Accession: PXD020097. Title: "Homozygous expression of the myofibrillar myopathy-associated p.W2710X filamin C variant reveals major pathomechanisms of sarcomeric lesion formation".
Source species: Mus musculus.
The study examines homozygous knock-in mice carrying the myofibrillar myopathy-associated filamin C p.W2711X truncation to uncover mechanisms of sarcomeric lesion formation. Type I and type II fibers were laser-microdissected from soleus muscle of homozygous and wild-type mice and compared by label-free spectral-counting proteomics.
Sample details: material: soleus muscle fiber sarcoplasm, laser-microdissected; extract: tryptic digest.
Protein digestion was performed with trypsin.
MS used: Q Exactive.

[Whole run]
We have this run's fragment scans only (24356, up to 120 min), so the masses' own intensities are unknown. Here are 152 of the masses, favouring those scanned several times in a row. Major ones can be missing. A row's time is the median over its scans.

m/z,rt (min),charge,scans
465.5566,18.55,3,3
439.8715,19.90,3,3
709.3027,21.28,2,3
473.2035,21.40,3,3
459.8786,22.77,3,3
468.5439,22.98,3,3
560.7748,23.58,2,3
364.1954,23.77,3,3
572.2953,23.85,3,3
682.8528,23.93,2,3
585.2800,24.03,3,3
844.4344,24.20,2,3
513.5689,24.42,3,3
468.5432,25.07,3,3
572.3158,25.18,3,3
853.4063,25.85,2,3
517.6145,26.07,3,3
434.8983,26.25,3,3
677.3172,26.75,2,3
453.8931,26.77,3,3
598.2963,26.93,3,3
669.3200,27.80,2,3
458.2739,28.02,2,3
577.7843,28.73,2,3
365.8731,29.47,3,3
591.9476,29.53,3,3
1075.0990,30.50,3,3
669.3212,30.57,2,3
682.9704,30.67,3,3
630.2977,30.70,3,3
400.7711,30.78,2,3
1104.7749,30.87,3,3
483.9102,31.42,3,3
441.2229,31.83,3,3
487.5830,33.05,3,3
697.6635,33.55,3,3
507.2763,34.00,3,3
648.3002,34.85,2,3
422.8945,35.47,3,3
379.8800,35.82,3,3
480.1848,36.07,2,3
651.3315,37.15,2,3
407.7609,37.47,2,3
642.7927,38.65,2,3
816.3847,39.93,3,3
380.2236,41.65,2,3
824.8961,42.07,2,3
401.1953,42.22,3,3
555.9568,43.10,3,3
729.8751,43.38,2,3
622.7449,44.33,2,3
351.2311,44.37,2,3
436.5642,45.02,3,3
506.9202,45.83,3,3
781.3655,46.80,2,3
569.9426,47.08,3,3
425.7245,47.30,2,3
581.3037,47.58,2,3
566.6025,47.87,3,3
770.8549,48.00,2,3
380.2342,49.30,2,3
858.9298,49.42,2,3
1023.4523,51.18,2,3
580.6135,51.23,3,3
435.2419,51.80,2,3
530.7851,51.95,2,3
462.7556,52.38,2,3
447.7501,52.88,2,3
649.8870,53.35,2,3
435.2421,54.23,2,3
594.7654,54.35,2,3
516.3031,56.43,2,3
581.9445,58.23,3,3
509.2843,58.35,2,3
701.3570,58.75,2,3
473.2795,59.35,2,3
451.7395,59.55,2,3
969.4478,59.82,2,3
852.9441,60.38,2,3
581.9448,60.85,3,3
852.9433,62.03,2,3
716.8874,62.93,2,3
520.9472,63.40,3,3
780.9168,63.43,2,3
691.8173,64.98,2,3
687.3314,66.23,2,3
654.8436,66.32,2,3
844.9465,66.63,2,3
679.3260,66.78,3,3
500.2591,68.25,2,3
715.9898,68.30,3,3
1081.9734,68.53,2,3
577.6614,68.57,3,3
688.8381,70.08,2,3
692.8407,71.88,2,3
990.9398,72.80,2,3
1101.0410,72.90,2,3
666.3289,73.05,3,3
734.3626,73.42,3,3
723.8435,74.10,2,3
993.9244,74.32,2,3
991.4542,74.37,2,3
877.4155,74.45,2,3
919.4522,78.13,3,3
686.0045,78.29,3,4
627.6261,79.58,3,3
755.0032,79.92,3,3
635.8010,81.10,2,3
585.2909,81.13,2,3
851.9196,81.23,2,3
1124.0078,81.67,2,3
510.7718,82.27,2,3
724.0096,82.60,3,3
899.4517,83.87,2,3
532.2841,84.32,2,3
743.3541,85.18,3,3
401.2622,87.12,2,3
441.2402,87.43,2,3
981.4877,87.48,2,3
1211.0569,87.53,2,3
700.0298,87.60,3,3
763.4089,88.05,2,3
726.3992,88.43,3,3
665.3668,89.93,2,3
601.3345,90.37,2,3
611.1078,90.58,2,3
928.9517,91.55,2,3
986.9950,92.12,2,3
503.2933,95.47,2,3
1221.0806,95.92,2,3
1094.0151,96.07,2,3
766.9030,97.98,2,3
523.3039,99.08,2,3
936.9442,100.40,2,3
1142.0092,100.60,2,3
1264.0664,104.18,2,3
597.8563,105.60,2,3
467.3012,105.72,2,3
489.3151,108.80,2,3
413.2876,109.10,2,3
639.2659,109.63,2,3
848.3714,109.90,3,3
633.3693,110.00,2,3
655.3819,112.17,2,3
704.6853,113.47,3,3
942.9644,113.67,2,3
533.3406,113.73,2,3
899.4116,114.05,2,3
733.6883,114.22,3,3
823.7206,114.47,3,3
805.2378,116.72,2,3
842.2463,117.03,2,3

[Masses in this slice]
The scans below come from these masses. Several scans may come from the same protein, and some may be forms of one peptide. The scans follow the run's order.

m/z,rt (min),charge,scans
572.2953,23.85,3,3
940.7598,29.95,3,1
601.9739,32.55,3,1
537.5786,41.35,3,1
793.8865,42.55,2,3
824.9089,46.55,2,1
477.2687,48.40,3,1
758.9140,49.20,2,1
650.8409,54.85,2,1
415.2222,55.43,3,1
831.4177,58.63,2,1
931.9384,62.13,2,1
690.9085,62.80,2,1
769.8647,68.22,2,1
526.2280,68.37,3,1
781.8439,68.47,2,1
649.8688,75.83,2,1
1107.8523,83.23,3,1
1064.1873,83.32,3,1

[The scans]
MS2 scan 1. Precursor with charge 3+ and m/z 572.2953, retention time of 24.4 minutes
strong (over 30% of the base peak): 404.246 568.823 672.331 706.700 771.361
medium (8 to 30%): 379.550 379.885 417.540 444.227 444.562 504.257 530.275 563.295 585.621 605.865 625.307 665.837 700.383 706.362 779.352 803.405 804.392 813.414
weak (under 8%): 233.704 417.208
Peptide call: no peptide assigned

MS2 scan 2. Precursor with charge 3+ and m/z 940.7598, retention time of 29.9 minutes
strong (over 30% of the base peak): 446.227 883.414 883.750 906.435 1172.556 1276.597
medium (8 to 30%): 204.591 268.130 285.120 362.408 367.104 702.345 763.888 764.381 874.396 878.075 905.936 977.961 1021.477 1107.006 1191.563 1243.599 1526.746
Peptide call: DGPP[Oxidation]GPAGNSGSP[Oxidation]GNP[Oxidation]GIAGP[Oxidation]KGDAGQP[Oxidation]GEK
Probability correct: 0.35
Source protein: Collagen alpha-1(III) chain (Col3a1, P08121), if the peptide is right
Peaks accounted for: 268.130 = internal-GPP[Oxidation] | 285.120 = internal-P[Oxidation]GN | 446.227 = y4 | 702.345 = y7 | 763.888 = y16²⁺ | 874.396 = y9 | 883.414 = y29³⁺ | 883.750 = y29³⁺ M+1 | 905.936 = y19²⁺ | 906.435 = y19²⁺ M+1 | 977.961 = y21²⁺ | 1021.477 = y22²⁺ | 1107.006 = y24²⁺ | 1172.556 = y12 | 1243.599 = y13 | 1526.746 = y16

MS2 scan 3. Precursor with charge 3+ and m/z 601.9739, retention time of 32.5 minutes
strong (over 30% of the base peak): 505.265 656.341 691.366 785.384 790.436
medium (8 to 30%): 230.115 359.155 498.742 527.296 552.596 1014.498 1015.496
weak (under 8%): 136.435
Peptide call: RQELEETQVSVTQEK
Probability correct: 0.90
Source protein: Myosin-7B (Myh7b, A2AQP0)
Peaks accounted for: 230.115 = internal-TQ | 498.742 = b8-H2O²⁺ | 505.265 = y4 | 527.296 = b4 | 656.341 = b5 | 691.366 = y6 | 785.384 = b6 | 790.436 = y7 | 1014.498 = b8 | 1015.496 = b8 M+1

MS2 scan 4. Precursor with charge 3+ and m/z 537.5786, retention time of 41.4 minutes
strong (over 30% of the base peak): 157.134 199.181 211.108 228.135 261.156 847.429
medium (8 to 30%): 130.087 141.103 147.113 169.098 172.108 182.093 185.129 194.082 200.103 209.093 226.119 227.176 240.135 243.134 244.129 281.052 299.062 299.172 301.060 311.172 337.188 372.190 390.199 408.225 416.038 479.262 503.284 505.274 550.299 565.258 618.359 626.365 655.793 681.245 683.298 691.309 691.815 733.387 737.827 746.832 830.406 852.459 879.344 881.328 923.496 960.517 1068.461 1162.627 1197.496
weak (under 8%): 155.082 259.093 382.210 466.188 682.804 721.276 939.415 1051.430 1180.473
Peptide call: VQALEEANNDLENK and an aluminium ion in place of three protons (+23.958 Da), position not fixed by the fragments
Probability correct: 0.40
Source protein: Keratin, type I cytoskeletal 9 (KRT9, P35527, Homo sapiens) (or a close relative), a common contaminant, if the peptide is right
Peaks accounted for: 130.087 = y1-NH3 | 147.113 = y1 | 211.108 = b2-NH3 | 228.135 = b2 | 244.129 = y2-NH3 | 261.156 = y2 | 299.172 = b3 | 372.190 = y3-H2O | 390.199 = y3 | 503.284 = y4 | 683.298 = y12-H2O²⁺

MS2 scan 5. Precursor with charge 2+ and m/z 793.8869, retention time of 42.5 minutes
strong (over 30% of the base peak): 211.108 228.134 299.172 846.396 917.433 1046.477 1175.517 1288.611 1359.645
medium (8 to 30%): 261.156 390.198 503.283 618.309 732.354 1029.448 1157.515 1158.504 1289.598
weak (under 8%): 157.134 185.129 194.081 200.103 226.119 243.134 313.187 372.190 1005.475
Peptide call: VQALEEANNDLENK
Probability correct: 0.99
Source protein: Keratin, type I cytoskeletal 9 (KRT9, P35527, Homo sapiens) (or a close relative), a common contaminant
Peaks accounted for: 157.134 = internal-AL-CO | 185.129 = internal-AL | 200.103 = internal-QA | 211.108 = b2-NH3 | 228.134 = b2 | 243.134 = internal-LE | 261.156 = y2 | 299.172 = b3 | 313.187 = internal-QAL | 372.190 = y3-H2O | 390.198 = y3 | 503.283 = y4 | 618.309 = y5 | 732.354 = y6 | 846.396 = y7 | 917.433 = y8 | 1029.448 = y9-NH3 | 1046.477 = y9 | 1157.515 = y10-H2O | 1158.504 = y10-NH3 | 1175.517 = y10 | 1288.611 = y11 | 1359.645 = y12

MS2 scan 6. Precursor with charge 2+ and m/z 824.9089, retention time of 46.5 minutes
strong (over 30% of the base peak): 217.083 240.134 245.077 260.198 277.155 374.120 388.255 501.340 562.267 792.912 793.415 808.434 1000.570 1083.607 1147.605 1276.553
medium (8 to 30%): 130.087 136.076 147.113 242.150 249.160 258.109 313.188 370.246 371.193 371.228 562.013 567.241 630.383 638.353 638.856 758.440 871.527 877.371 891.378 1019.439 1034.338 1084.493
Peptide call: DEEKM[Oxidation]ELQEIQLK
Probability correct: 0.50
Not ruled out: DEEKM[Oxidation]EIQEIQLK, 0.50
Leucine and isoleucine cannot be told apart here.
Source protein: Tropomyosin alpha-1 chain (Tpm1, P58771) (or a close relative)
Peaks accounted for under the best match: 130.087 = y1-NH3 | 147.113 = y1 | 217.083 = a2 | 242.150 = internal-LQ | 245.077 = b2 | 258.109 = internal-QE | 260.198 = y2 | 370.246 = y3-H2O | 371.193 = internal-ELQ | 371.228 = y3-NH3 | 374.120 = b3 | 388.255 = y3 | 501.340 = y4 | 630.383 = y5 | 638.353 = y10²⁺ | 638.856 = y10²⁺ M+1 | 758.440 = y6 | 792.912 = p-CH4SO²⁺ | 793.415 = p-CH4SO²⁺ M+1 | 871.527 = y7 | 891.378 = b7 | 1000.570 = y8 | 1019.439 = b8 | 1083.607 = y9-CH4SO | 1147.605 = y9

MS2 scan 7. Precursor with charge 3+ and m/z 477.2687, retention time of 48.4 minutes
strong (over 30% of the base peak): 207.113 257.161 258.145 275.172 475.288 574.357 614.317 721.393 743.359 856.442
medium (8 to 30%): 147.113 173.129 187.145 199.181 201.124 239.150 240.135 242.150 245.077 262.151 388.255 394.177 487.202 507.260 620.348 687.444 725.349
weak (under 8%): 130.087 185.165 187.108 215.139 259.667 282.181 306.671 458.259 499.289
Peptide call: KQLEDELVSLQK
Probability correct: 0.99
Source protein: Tropomyosin alpha-1 chain (Tpm1, P58771)
Peaks accounted for: 130.087 = y1-NH3 | 147.113 = y1 | 173.129 = internal-SL-CO | 187.108 = internal-VS | 201.124 = internal-SL | 239.150 = b2-H2O | 240.135 = b2-NH3 | 242.150 = internal-QL | 245.077 = internal-ED | 257.161 = b2 | 258.145 = y2-NH3 | 275.172 = y2 | 388.255 = y3 | 458.259 = y4-NH3 | 475.288 = y4 | 487.202 = internal-LEDE | 499.289 = b4 | 574.357 = y5 | 614.317 = b5 | 687.444 = y6 | 725.349 = b6-H2O | 743.359 = b6 | 856.442 = b7

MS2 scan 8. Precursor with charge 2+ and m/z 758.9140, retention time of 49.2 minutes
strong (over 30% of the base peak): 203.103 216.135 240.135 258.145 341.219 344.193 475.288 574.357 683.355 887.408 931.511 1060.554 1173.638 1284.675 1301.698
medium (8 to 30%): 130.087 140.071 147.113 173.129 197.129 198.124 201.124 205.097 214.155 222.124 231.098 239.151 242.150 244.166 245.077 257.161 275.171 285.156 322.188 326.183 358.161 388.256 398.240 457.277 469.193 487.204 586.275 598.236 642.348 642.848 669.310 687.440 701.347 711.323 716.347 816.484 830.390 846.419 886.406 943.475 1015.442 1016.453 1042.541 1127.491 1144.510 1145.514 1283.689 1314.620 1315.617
Against scan 7, the neutral mass is about 87.03 Da heavier. Recurring here: that scan's y1, y2, y3, y4, y5 and y6. Shifted by that mass: that scan's b2 to 344.193 (b3 here), b5 to 701.347 (b6 here), b6 to 830.390 (b7 here), b7 to 943.475 (b8 here).
Peptide call: SKQLEDELVSLQK
Probability correct: 0.99
Source protein: Tropomyosin alpha-1 chain (Tpm1, P58771)
Peaks accounted for: 130.087 = y1-NH3 | 147.113 = y1 | 173.129 = internal-SL-CO | 198.124 = b2-H2O | 201.124 = internal-SL | 214.155 = internal-QL-CO | 216.135 = b2 | 242.150 = internal-QL | 245.077 = internal-ED | 257.161 = y2-H2O | 258.145 = y2-NH3 | 275.171 = y2 | 326.183 = b3-H2O | 344.193 = b3 | 358.161 = internal-LED | 388.256 = y3 | 457.277 = b4 | 475.288 = y4 | 487.204 = internal-LEDE | 574.357 = y5 | 642.348 = y11-H2O²⁺ | 642.848 = y11-H2O²⁺ M+1 | 687.440 = y6 | 701.347 = b6 | 816.484 = y7 | 830.390 = b7 | 931.511 = y8 | 943.475 = b8 | 1042.541 = b9 | 1060.554 = y9 | 1173.638 = y10 | 1283.689 = y11-H2O | 1284.675 = y11-NH3 | 1301.698 = y11

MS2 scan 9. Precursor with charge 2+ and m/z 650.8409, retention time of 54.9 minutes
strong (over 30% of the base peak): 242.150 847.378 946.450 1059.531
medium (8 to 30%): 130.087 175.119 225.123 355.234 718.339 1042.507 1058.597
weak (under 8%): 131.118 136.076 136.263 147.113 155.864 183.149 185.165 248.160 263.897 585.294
Peptide call: IQLVEEE[Carbamidomethyl]LDR
Probability correct: 0.25
Not ruled out: IQLVEE[Carbamidomethyl]ELDR, 0.25; IQLVEEELD[Carbamidomethyl]R, 0.20
Localization is not certain.
Source protein: Tropomyosin alpha-1 chain (Tpm1, P58771) (or a close relative), if the peptide is right
Peaks accounted for under the best match: 175.119 = y1 | 225.123 = b2-NH3 | 242.150 = b2 | 355.234 = b3 | 585.294 = y9-H2O²⁺ | 718.339 = y5 | 847.378 = y6 | 946.450 = y7 | 1042.507 = y8-NH3 | 1059.531 = y8

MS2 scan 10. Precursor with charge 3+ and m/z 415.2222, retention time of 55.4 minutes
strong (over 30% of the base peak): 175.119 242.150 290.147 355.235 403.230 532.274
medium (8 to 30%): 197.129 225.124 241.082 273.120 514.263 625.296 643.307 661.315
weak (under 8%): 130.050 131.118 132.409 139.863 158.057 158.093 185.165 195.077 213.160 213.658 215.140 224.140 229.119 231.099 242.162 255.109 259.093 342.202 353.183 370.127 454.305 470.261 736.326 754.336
Peptide call: IQLVEEELDR
Probability correct: 0.99
Source protein: Tropomyosin alpha-1 chain (Tpm1, P58771) (or a close relative)
Peaks accounted for: 158.093 = y1-NH3 | 175.119 = y1 | 185.165 = internal-LV-CO | 213.160 = internal-LV | 224.140 = b2-H2O | 225.124 = b2-NH3 | 229.119 = internal-VE | 231.099 = internal-EE-CO | 241.082 = internal-EE-H2O | 242.150 = b2 | 259.093 = internal-EE | 273.120 = y2-NH3 | 290.147 = y2 | 342.202 = internal-LVE | 355.235 = b3 | 403.230 = y3 | 454.305 = b4 | 470.261 = internal-QLVE | 514.263 = y4-H2O | 532.274 = y4 | 643.307 = y5-H2O | 661.315 = y5

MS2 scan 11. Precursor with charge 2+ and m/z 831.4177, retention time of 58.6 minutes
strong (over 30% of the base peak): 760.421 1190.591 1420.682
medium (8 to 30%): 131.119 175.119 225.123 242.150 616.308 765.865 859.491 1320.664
Peptide call: LQTESEDVTLELER
Probability correct: 0.90
Source protein: Myosin-7B (Myh7b, A2AQP0)
Peaks accounted for: 175.119 = y1 | 225.123 = b2-NH3 | 242.150 = b2 | 760.421 = y6 | 765.865 = y13-H2O²⁺ | 859.491 = y7 | 1190.591 = y10 | 1420.682 = y12

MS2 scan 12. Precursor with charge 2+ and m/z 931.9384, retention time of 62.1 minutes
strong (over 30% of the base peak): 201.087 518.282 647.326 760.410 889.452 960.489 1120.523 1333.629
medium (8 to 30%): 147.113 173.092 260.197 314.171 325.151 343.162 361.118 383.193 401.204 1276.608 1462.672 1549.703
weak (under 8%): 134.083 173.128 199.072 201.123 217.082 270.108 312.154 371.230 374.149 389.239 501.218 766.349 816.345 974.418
Peptide call: AELSEGK[Formyl]C[Carbamidomethyl]AELEEELK
Probability correct: 0.90
Source protein: Tropomyosin alpha-1 chain (Tpm1, P58771)
Peaks accounted for: 147.113 = y1 | 173.092 = a2 | 173.128 = internal-LS-CO | 199.072 = internal-SE-H2O | 201.087 = b2 | 201.123 = internal-LS | 217.082 = internal-SE | 260.197 = y2 | 314.171 = b3 | 325.151 = internal-EGK[Formyl]-H2O | 343.162 = internal-EGK[Formyl] | 361.118 = internal-C[Carbamidomethyl]AE | 371.230 = y3-H2O | 374.149 = internal-GK[Formyl]C[Carbamidomethyl] | 383.193 = b4-H2O | 389.239 = y3 | 401.204 = b4 | 501.218 = internal-ELEE | 518.282 = y4 | 647.326 = y5 | 760.410 = y6 | 766.349 = y13-H2O²⁺ | 889.452 = y7 | 960.489 = y8 | 974.418 = b9 | 1120.523 = y9 | 1276.608 = y10 | 1333.629 = y11 | 1462.672 = y12 | 1549.703 = y13

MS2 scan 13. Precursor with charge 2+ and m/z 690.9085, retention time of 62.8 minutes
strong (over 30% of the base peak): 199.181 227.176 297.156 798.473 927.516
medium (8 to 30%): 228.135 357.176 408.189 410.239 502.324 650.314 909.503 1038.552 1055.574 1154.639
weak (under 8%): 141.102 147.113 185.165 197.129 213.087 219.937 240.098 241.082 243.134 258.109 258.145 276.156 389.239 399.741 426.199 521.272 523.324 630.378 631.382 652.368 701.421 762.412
Peptide call: no peptide assigned

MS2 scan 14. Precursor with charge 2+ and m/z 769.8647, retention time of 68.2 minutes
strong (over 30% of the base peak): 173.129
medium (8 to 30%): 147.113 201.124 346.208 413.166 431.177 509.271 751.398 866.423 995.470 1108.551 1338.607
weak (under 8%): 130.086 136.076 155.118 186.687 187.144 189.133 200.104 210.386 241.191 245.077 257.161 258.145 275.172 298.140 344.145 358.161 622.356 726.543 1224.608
Peptide call: SIDDLEDELYAQK
Probability correct: 0.99
Source protein: Tropomyosin alpha-1 chain (Tpm1, P58771)
Peaks accounted for: 130.086 = y1-NH3 | 136.076 = Imm-Y | 147.113 = y1 | 173.129 = a2 | 200.104 = internal-AQ | 201.124 = b2 | 245.077 = internal-ED | 257.161 = y2-H2O | 258.145 = y2-NH3 | 275.172 = y2 | 298.140 = b3-H2O | 344.145 = internal-IDD | 346.208 = y3 | 358.161 = internal-DLE | 413.166 = b4-H2O | 431.177 = b4 | 509.271 = y4 | 622.356 = y5 | 751.398 = y6 | 866.423 = y7 | 995.470 = y8 | 1108.551 = y9 | 1338.607 = y11

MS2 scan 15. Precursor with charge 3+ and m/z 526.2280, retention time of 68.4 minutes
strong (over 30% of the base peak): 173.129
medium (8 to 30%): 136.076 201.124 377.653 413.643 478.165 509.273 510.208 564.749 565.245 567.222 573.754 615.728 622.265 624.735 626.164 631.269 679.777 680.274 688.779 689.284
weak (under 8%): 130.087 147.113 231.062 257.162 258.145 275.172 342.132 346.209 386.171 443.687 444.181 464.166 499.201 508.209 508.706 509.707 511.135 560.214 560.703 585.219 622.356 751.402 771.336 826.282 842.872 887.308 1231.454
Compared with scan 14, this peptide measures about 37.95 Da heavier. Shared peaks include that scan's b2, y1, y2, y3, y4, y5 and y6.
Peptide call: SIDDLEDELYAQK with a calcium ion in place of two protons (+37.947 Da); the site is not settled
Probability correct: 0.90
Source protein: Tropomyosin alpha-1 chain (Tpm1, P58771)
Peaks accounted for: 130.087 = y1-NH3 | 136.076 = Imm-Y | 147.113 = y1 | 173.129 = a2 | 201.124 = b2 | 231.062 = internal-DD | 257.162 = y2-H2O | 258.145 = y2-NH3 | 275.172 = y2 | 346.209 = y3 | 508.209 = y8-H2O²⁺ | 509.273 = y4 | 511.135 = internal-DDLE[Cation:Ca] | 564.749 = y9-H2O²⁺ | 565.245 = y9-NH3²⁺ | 573.754 = y9²⁺ | 622.265 = y10-H2O²⁺ | 622.356 = y5 | 631.269 = y10²⁺ | 679.777 = y11-H2O²⁺ | 680.274 = y11-NH3²⁺ | 688.779 = y11²⁺ | 689.284 = y11²⁺ M+1 | 751.402 = y6 | 826.282 = b7

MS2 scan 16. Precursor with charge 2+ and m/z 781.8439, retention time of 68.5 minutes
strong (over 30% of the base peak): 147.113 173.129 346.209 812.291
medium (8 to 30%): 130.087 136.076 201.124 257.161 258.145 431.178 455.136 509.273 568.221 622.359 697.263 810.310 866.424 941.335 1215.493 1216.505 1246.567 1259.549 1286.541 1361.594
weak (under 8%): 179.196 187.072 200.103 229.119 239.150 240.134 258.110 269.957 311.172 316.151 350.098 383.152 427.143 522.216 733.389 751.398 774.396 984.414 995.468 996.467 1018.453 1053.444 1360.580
Compared with scan 14, the neutral mass is about 23.96 Da heavier. Recurring here: that scan's b2, y1, y3, y4, y5, y6, y7 and y8. Moved by the same mass: scan 14's b4 to 455.136.
Peptide call: SIDDLEDELYAQK and an aluminium ion in place of three protons (+23.958 Da), position not fixed by the fragments
Probability correct: 0.90
Source protein: Tropomyosin alpha-1 chain (Tpm1, P58771)
Peaks accounted for: 130.087 = y1-NH3 | 136.076 = Imm-Y | 147.113 = y1 | 173.129 = a2 | 200.103 = internal-AQ | 201.124 = b2 | 229.119 = internal-ID | 257.161 = y2-H2O | 258.145 = y2-NH3 | 316.151 = b3 | 346.209 = y3 | 427.143 = a4 | 455.136 = b4 | 509.273 = y4 | 568.221 = b5 | 622.359 = y5 | 697.263 = b6 | 733.389 = y6-H2O | 751.398 = y6 | 812.291 = b7 | 866.424 = y7 | 941.335 = b8 | 995.468 = y8 | 996.467 = y8 M+1

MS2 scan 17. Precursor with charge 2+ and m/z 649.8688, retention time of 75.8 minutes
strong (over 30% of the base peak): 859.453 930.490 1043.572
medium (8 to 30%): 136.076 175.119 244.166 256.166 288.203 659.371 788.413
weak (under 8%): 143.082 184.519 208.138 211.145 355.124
Peptide call: AALLAAELEELR
Probability correct: 0.99
Source protein: Myosin-7B (Myh7b, A2AQP0)
Peaks accounted for: 143.082 = b2 | 175.119 = y1 | 256.166 = b3 | 288.203 = y2 | 659.371 = y5 | 788.413 = y6 | 859.453 = y7 | 930.490 = y8 | 1043.572 = y9

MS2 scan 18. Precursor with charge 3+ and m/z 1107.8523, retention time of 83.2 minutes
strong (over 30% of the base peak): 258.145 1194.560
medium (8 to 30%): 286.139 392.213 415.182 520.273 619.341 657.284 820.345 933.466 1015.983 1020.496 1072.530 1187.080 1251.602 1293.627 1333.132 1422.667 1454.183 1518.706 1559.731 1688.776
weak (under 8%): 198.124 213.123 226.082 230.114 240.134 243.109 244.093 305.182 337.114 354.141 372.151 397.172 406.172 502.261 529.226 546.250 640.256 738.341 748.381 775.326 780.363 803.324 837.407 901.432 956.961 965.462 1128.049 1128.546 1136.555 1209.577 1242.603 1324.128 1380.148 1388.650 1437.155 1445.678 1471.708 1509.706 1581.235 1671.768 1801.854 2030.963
Peptide call: [Carbamidomethyl]-DIENQYETQITQIEHEVSSSGQEVQSSAK
Probability correct: 0.65
Not ruled out: D[Carbamidomethyl]IENQYETQITQIEHEVSSSGQEVQSSAK, 0.05
Localization is not certain.
Source protein: Keratin, type I cytoskeletal 9 (KRT9, P35527, Homo sapiens) (or a close relative), a common contaminant, if the peptide is right
Peaks accounted for under the best match: 226.082 = internal-EN-H2O | 230.114 = internal-TQ | 243.109 = internal-NQ | 244.093 = internal-EN | 258.145 = a2 | 286.139 = b2 | 305.182 = y3 | 354.141 = internal-ENQ-H2O | 372.151 = internal-ENQ | 392.213 = y4 | 397.172 = b3-H2O | 406.172 = internal-NQY | 415.182 = b3 | 502.261 = y5-H2O | 520.273 = y5 | 529.226 = b4 | 619.341 = y6 | 640.256 = b5-NH3 | 657.284 = b5 | 748.381 = y7 | 780.363 = y15²⁺ | 803.324 = b6-NH3 | 820.345 = b6 | 901.432 = y17²⁺ | 933.466 = y9 | 965.462 = y18²⁺ | 1015.983 = y19²⁺ | 1020.496 = y10 | 1072.530 = y20²⁺ | 1128.049 = y21-NH3²⁺ | 1128.546 = y21-NH3²⁺ M+1 | 1136.555 = y21²⁺ | 1187.080 = y22²⁺ | 1194.560 = y12 | 1242.603 = y23-H2O²⁺ | 1251.602 = y23²⁺ | 1293.627 = y13 | 1324.128 = y24-H2O²⁺ | 1333.132 = y24²⁺ | 1388.650 = y25-NH3²⁺ | 1422.667 = y14 | 1445.678 = y26-NH3²⁺ | 1454.183 = y26²⁺ | 1509.706 = y27-H2O²⁺ | 1518.706 = y27²⁺ | 1559.731 = y15 | 1688.776 = y16 | 1801.854 = y17 | 2030.963 = y19

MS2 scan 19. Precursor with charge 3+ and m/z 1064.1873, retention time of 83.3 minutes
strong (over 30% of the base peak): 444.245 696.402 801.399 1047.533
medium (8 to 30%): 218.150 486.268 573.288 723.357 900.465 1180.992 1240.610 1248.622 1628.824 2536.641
Peptide call: RSLEPLPSSGTDFGALGEEAEFVEVEPEAK
Probability correct: 0.90
Source protein: Sorting and assembly machinery component 50 homolog (Samm50, Q8BGH2)
Peaks accounted for: 218.150 = y2 | 444.245 = y4 | 486.268 = b4 | 573.288 = y5 | 696.402 = b6 | 801.399 = y7 | 900.465 = y8 | 1047.533 = y9 | 1240.610 = b12 | 1628.824 = b16

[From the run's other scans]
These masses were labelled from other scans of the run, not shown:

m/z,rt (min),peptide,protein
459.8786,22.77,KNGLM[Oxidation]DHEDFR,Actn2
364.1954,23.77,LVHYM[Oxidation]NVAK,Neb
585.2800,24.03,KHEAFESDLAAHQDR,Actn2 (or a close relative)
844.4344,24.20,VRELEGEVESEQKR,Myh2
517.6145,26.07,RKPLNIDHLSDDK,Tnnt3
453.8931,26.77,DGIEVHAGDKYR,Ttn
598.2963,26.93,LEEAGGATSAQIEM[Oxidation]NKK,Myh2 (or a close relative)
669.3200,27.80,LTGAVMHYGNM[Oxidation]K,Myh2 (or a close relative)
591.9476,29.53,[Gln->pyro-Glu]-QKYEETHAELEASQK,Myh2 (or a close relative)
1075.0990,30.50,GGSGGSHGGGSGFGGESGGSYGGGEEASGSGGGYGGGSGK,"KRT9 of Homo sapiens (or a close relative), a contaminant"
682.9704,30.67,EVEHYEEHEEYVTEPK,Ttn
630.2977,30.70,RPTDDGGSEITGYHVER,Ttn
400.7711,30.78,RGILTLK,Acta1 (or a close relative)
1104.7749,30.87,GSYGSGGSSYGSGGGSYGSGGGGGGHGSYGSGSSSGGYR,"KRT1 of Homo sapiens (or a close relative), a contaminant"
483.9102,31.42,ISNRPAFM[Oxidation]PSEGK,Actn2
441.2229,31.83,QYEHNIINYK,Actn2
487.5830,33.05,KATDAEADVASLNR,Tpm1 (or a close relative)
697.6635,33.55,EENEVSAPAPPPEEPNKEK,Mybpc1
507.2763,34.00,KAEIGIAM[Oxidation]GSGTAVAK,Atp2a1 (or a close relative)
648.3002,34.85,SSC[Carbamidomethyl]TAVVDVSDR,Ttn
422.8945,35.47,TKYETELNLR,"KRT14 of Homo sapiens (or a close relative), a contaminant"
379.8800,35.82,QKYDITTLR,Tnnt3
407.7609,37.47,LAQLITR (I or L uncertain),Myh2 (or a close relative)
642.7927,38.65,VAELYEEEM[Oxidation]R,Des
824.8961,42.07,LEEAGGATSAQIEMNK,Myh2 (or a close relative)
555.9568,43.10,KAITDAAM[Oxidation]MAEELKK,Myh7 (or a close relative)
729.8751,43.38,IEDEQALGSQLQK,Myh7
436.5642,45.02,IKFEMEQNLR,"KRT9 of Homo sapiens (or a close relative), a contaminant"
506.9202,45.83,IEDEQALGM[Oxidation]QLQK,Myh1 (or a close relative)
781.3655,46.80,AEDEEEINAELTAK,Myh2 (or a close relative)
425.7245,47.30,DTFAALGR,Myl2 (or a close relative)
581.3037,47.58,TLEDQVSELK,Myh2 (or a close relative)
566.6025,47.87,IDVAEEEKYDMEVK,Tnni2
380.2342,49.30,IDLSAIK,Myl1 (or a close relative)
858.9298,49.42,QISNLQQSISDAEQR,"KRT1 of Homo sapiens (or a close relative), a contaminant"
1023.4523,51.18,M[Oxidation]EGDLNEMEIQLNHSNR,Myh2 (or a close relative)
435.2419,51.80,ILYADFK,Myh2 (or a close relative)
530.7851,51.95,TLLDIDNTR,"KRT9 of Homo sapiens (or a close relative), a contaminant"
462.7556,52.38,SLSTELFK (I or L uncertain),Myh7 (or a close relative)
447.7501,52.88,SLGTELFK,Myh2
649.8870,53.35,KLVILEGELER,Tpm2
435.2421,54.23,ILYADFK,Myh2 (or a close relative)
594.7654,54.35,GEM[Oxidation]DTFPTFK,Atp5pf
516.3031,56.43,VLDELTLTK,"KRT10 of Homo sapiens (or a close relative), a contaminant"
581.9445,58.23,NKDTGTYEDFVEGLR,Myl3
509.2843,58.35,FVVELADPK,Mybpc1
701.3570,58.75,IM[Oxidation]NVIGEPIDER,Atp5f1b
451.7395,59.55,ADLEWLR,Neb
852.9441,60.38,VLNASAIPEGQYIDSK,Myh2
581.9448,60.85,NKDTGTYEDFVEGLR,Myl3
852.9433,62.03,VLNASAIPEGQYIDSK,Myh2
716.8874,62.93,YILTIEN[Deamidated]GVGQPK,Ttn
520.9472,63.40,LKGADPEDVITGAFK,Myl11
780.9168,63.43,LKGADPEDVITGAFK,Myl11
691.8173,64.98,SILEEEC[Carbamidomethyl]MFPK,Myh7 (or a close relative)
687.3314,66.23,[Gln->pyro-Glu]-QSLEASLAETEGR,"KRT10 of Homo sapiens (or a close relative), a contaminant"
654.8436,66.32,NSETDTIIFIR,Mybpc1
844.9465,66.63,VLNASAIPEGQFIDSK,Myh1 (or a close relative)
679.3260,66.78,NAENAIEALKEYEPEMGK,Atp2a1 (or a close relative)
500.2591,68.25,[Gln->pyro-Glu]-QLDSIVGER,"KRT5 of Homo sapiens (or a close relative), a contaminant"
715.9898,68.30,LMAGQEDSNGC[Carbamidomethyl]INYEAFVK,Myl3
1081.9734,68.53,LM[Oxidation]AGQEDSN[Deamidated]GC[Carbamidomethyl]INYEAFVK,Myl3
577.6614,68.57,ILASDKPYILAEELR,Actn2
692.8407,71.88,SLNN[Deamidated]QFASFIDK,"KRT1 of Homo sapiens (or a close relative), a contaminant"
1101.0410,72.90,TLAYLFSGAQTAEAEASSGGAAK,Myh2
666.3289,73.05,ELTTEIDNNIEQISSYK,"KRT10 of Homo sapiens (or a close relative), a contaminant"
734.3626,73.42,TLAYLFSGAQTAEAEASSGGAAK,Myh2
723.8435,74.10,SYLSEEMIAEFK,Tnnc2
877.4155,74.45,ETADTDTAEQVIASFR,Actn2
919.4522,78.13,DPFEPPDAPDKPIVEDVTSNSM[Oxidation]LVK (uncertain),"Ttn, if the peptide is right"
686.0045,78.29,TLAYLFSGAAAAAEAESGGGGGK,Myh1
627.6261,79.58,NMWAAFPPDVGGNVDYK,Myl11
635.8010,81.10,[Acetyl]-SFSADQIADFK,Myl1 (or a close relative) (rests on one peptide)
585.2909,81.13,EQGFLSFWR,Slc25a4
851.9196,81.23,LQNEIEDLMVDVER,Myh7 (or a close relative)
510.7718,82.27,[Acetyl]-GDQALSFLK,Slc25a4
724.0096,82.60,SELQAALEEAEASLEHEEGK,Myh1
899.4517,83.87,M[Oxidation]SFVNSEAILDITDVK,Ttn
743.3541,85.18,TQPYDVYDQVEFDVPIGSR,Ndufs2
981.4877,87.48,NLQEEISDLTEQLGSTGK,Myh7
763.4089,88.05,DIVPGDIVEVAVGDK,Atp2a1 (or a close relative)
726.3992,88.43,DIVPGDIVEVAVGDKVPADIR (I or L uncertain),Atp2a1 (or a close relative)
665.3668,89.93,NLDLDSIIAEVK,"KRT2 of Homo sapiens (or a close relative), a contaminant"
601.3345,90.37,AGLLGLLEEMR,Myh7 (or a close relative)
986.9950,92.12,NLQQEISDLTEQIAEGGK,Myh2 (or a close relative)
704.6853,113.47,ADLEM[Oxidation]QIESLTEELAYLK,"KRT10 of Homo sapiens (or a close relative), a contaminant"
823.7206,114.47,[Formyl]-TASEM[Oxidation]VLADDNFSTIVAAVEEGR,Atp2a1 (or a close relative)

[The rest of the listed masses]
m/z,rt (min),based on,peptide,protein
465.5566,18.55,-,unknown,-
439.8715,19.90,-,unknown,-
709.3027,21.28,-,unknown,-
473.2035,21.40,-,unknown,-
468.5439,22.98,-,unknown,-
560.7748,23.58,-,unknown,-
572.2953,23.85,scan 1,unknown,-
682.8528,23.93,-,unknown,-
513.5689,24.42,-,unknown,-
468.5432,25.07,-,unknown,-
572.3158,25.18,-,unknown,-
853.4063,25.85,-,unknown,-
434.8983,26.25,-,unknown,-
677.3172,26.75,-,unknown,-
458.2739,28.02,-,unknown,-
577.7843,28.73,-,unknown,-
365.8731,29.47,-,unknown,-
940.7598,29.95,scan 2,DGPP[Oxidation]GPAGNSGSP[Oxidation]GNP[Oxidation]GIAGP[Oxidation]KGDAGQP[Oxidation]GEK (only a guess),"Col3a1, if the peptide is right"
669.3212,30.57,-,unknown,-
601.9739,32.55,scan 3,RQELEETQVSVTQEK,Myh7b
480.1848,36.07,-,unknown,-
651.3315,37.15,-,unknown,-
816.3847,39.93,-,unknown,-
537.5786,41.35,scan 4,"VQALEEANNDLENK and an aluminium ion in place of three protons (+23.958 Da), position not fixed by the fragments (only a guess)","KRT9 of Homo sapiens (or a close relative), a contaminant, if the peptide is right"
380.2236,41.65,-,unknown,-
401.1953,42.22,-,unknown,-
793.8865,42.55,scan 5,VQALEEANNDLENK,"KRT9 of Homo sapiens (or a close relative), a contaminant"
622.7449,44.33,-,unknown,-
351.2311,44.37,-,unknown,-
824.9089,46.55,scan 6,DEEKM[Oxidation]ELQEIQLK (I or L uncertain),Tpm1 (or a close relative)
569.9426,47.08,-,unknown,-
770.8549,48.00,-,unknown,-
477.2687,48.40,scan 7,KQLEDELVSLQK,Tpm1
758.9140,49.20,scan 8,SKQLEDELVSLQK,Tpm1
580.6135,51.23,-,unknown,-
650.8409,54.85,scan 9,IQLVEEE[Carbamidomethyl]LDR (only a guess),"Tpm1 (or a close relative), if the peptide is right"
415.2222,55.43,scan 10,IQLVEEELDR,Tpm1 (or a close relative)
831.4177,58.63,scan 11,LQTESEDVTLELER,Myh7b
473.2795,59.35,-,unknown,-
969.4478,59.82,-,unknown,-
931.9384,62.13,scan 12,AELSEGK[Formyl]C[Carbamidomethyl]AELEEELK,Tpm1
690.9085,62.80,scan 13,unknown,-
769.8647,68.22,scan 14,SIDDLEDELYAQK,Tpm1
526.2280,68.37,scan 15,"SIDDLEDELYAQK and a calcium ion in place of two protons (+37.947 Da), position not fixed by the fragments",Tpm1
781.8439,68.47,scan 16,"SIDDLEDELYAQK, carrying an aluminium ion in place of three protons (+23.958 Da) at an undetermined site",Tpm1
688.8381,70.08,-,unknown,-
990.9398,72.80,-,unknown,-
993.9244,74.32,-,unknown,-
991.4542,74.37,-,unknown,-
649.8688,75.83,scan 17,AALLAAELEELR,Myh7b
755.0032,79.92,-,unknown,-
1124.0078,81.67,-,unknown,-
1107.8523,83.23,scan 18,[Carbamidomethyl]-DIENQYETQITQIEHEVSSSGQEVQSSAK (uncertain),"KRT9 of Homo sapiens (or a close relative), a contaminant, if the peptide is right"
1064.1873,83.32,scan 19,RSLEPLPSSGTDFGALGEEAEFVEVEPEAK,Samm50
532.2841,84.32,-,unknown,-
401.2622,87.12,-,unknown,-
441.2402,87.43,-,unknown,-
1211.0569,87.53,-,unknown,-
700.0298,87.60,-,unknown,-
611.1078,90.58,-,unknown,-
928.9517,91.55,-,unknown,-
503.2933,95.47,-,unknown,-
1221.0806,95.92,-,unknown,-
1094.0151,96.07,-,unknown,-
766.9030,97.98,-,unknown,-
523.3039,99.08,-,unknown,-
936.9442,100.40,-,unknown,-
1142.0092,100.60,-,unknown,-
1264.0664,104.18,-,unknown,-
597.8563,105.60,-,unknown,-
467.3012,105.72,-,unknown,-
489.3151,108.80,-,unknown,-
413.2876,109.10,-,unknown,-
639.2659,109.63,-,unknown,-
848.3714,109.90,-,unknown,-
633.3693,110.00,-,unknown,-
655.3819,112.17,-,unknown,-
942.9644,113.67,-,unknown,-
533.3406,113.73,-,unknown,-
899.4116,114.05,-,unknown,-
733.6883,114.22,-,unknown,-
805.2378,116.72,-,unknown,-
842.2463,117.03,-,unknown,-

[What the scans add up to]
- Scans 3, 11 and 17: 3 peptides of Myosin-7B (Myh7b, A2AQP0). These scans cover residues 877-891, 1428-1441 and 1685-1696 of its 1941 residues.
- Scans 6, 7, 8, 10, 12, 14, 15 and 16: 6 peptides of Tropomyosin alpha-1 chain (Tpm1, P58771). These scans cover residues 36-48, 92-101, 137-149, 183-198 and 252-264 of its 284 residues. 2 of the peptides could also come from a close relative. Scan 9 may belong here too.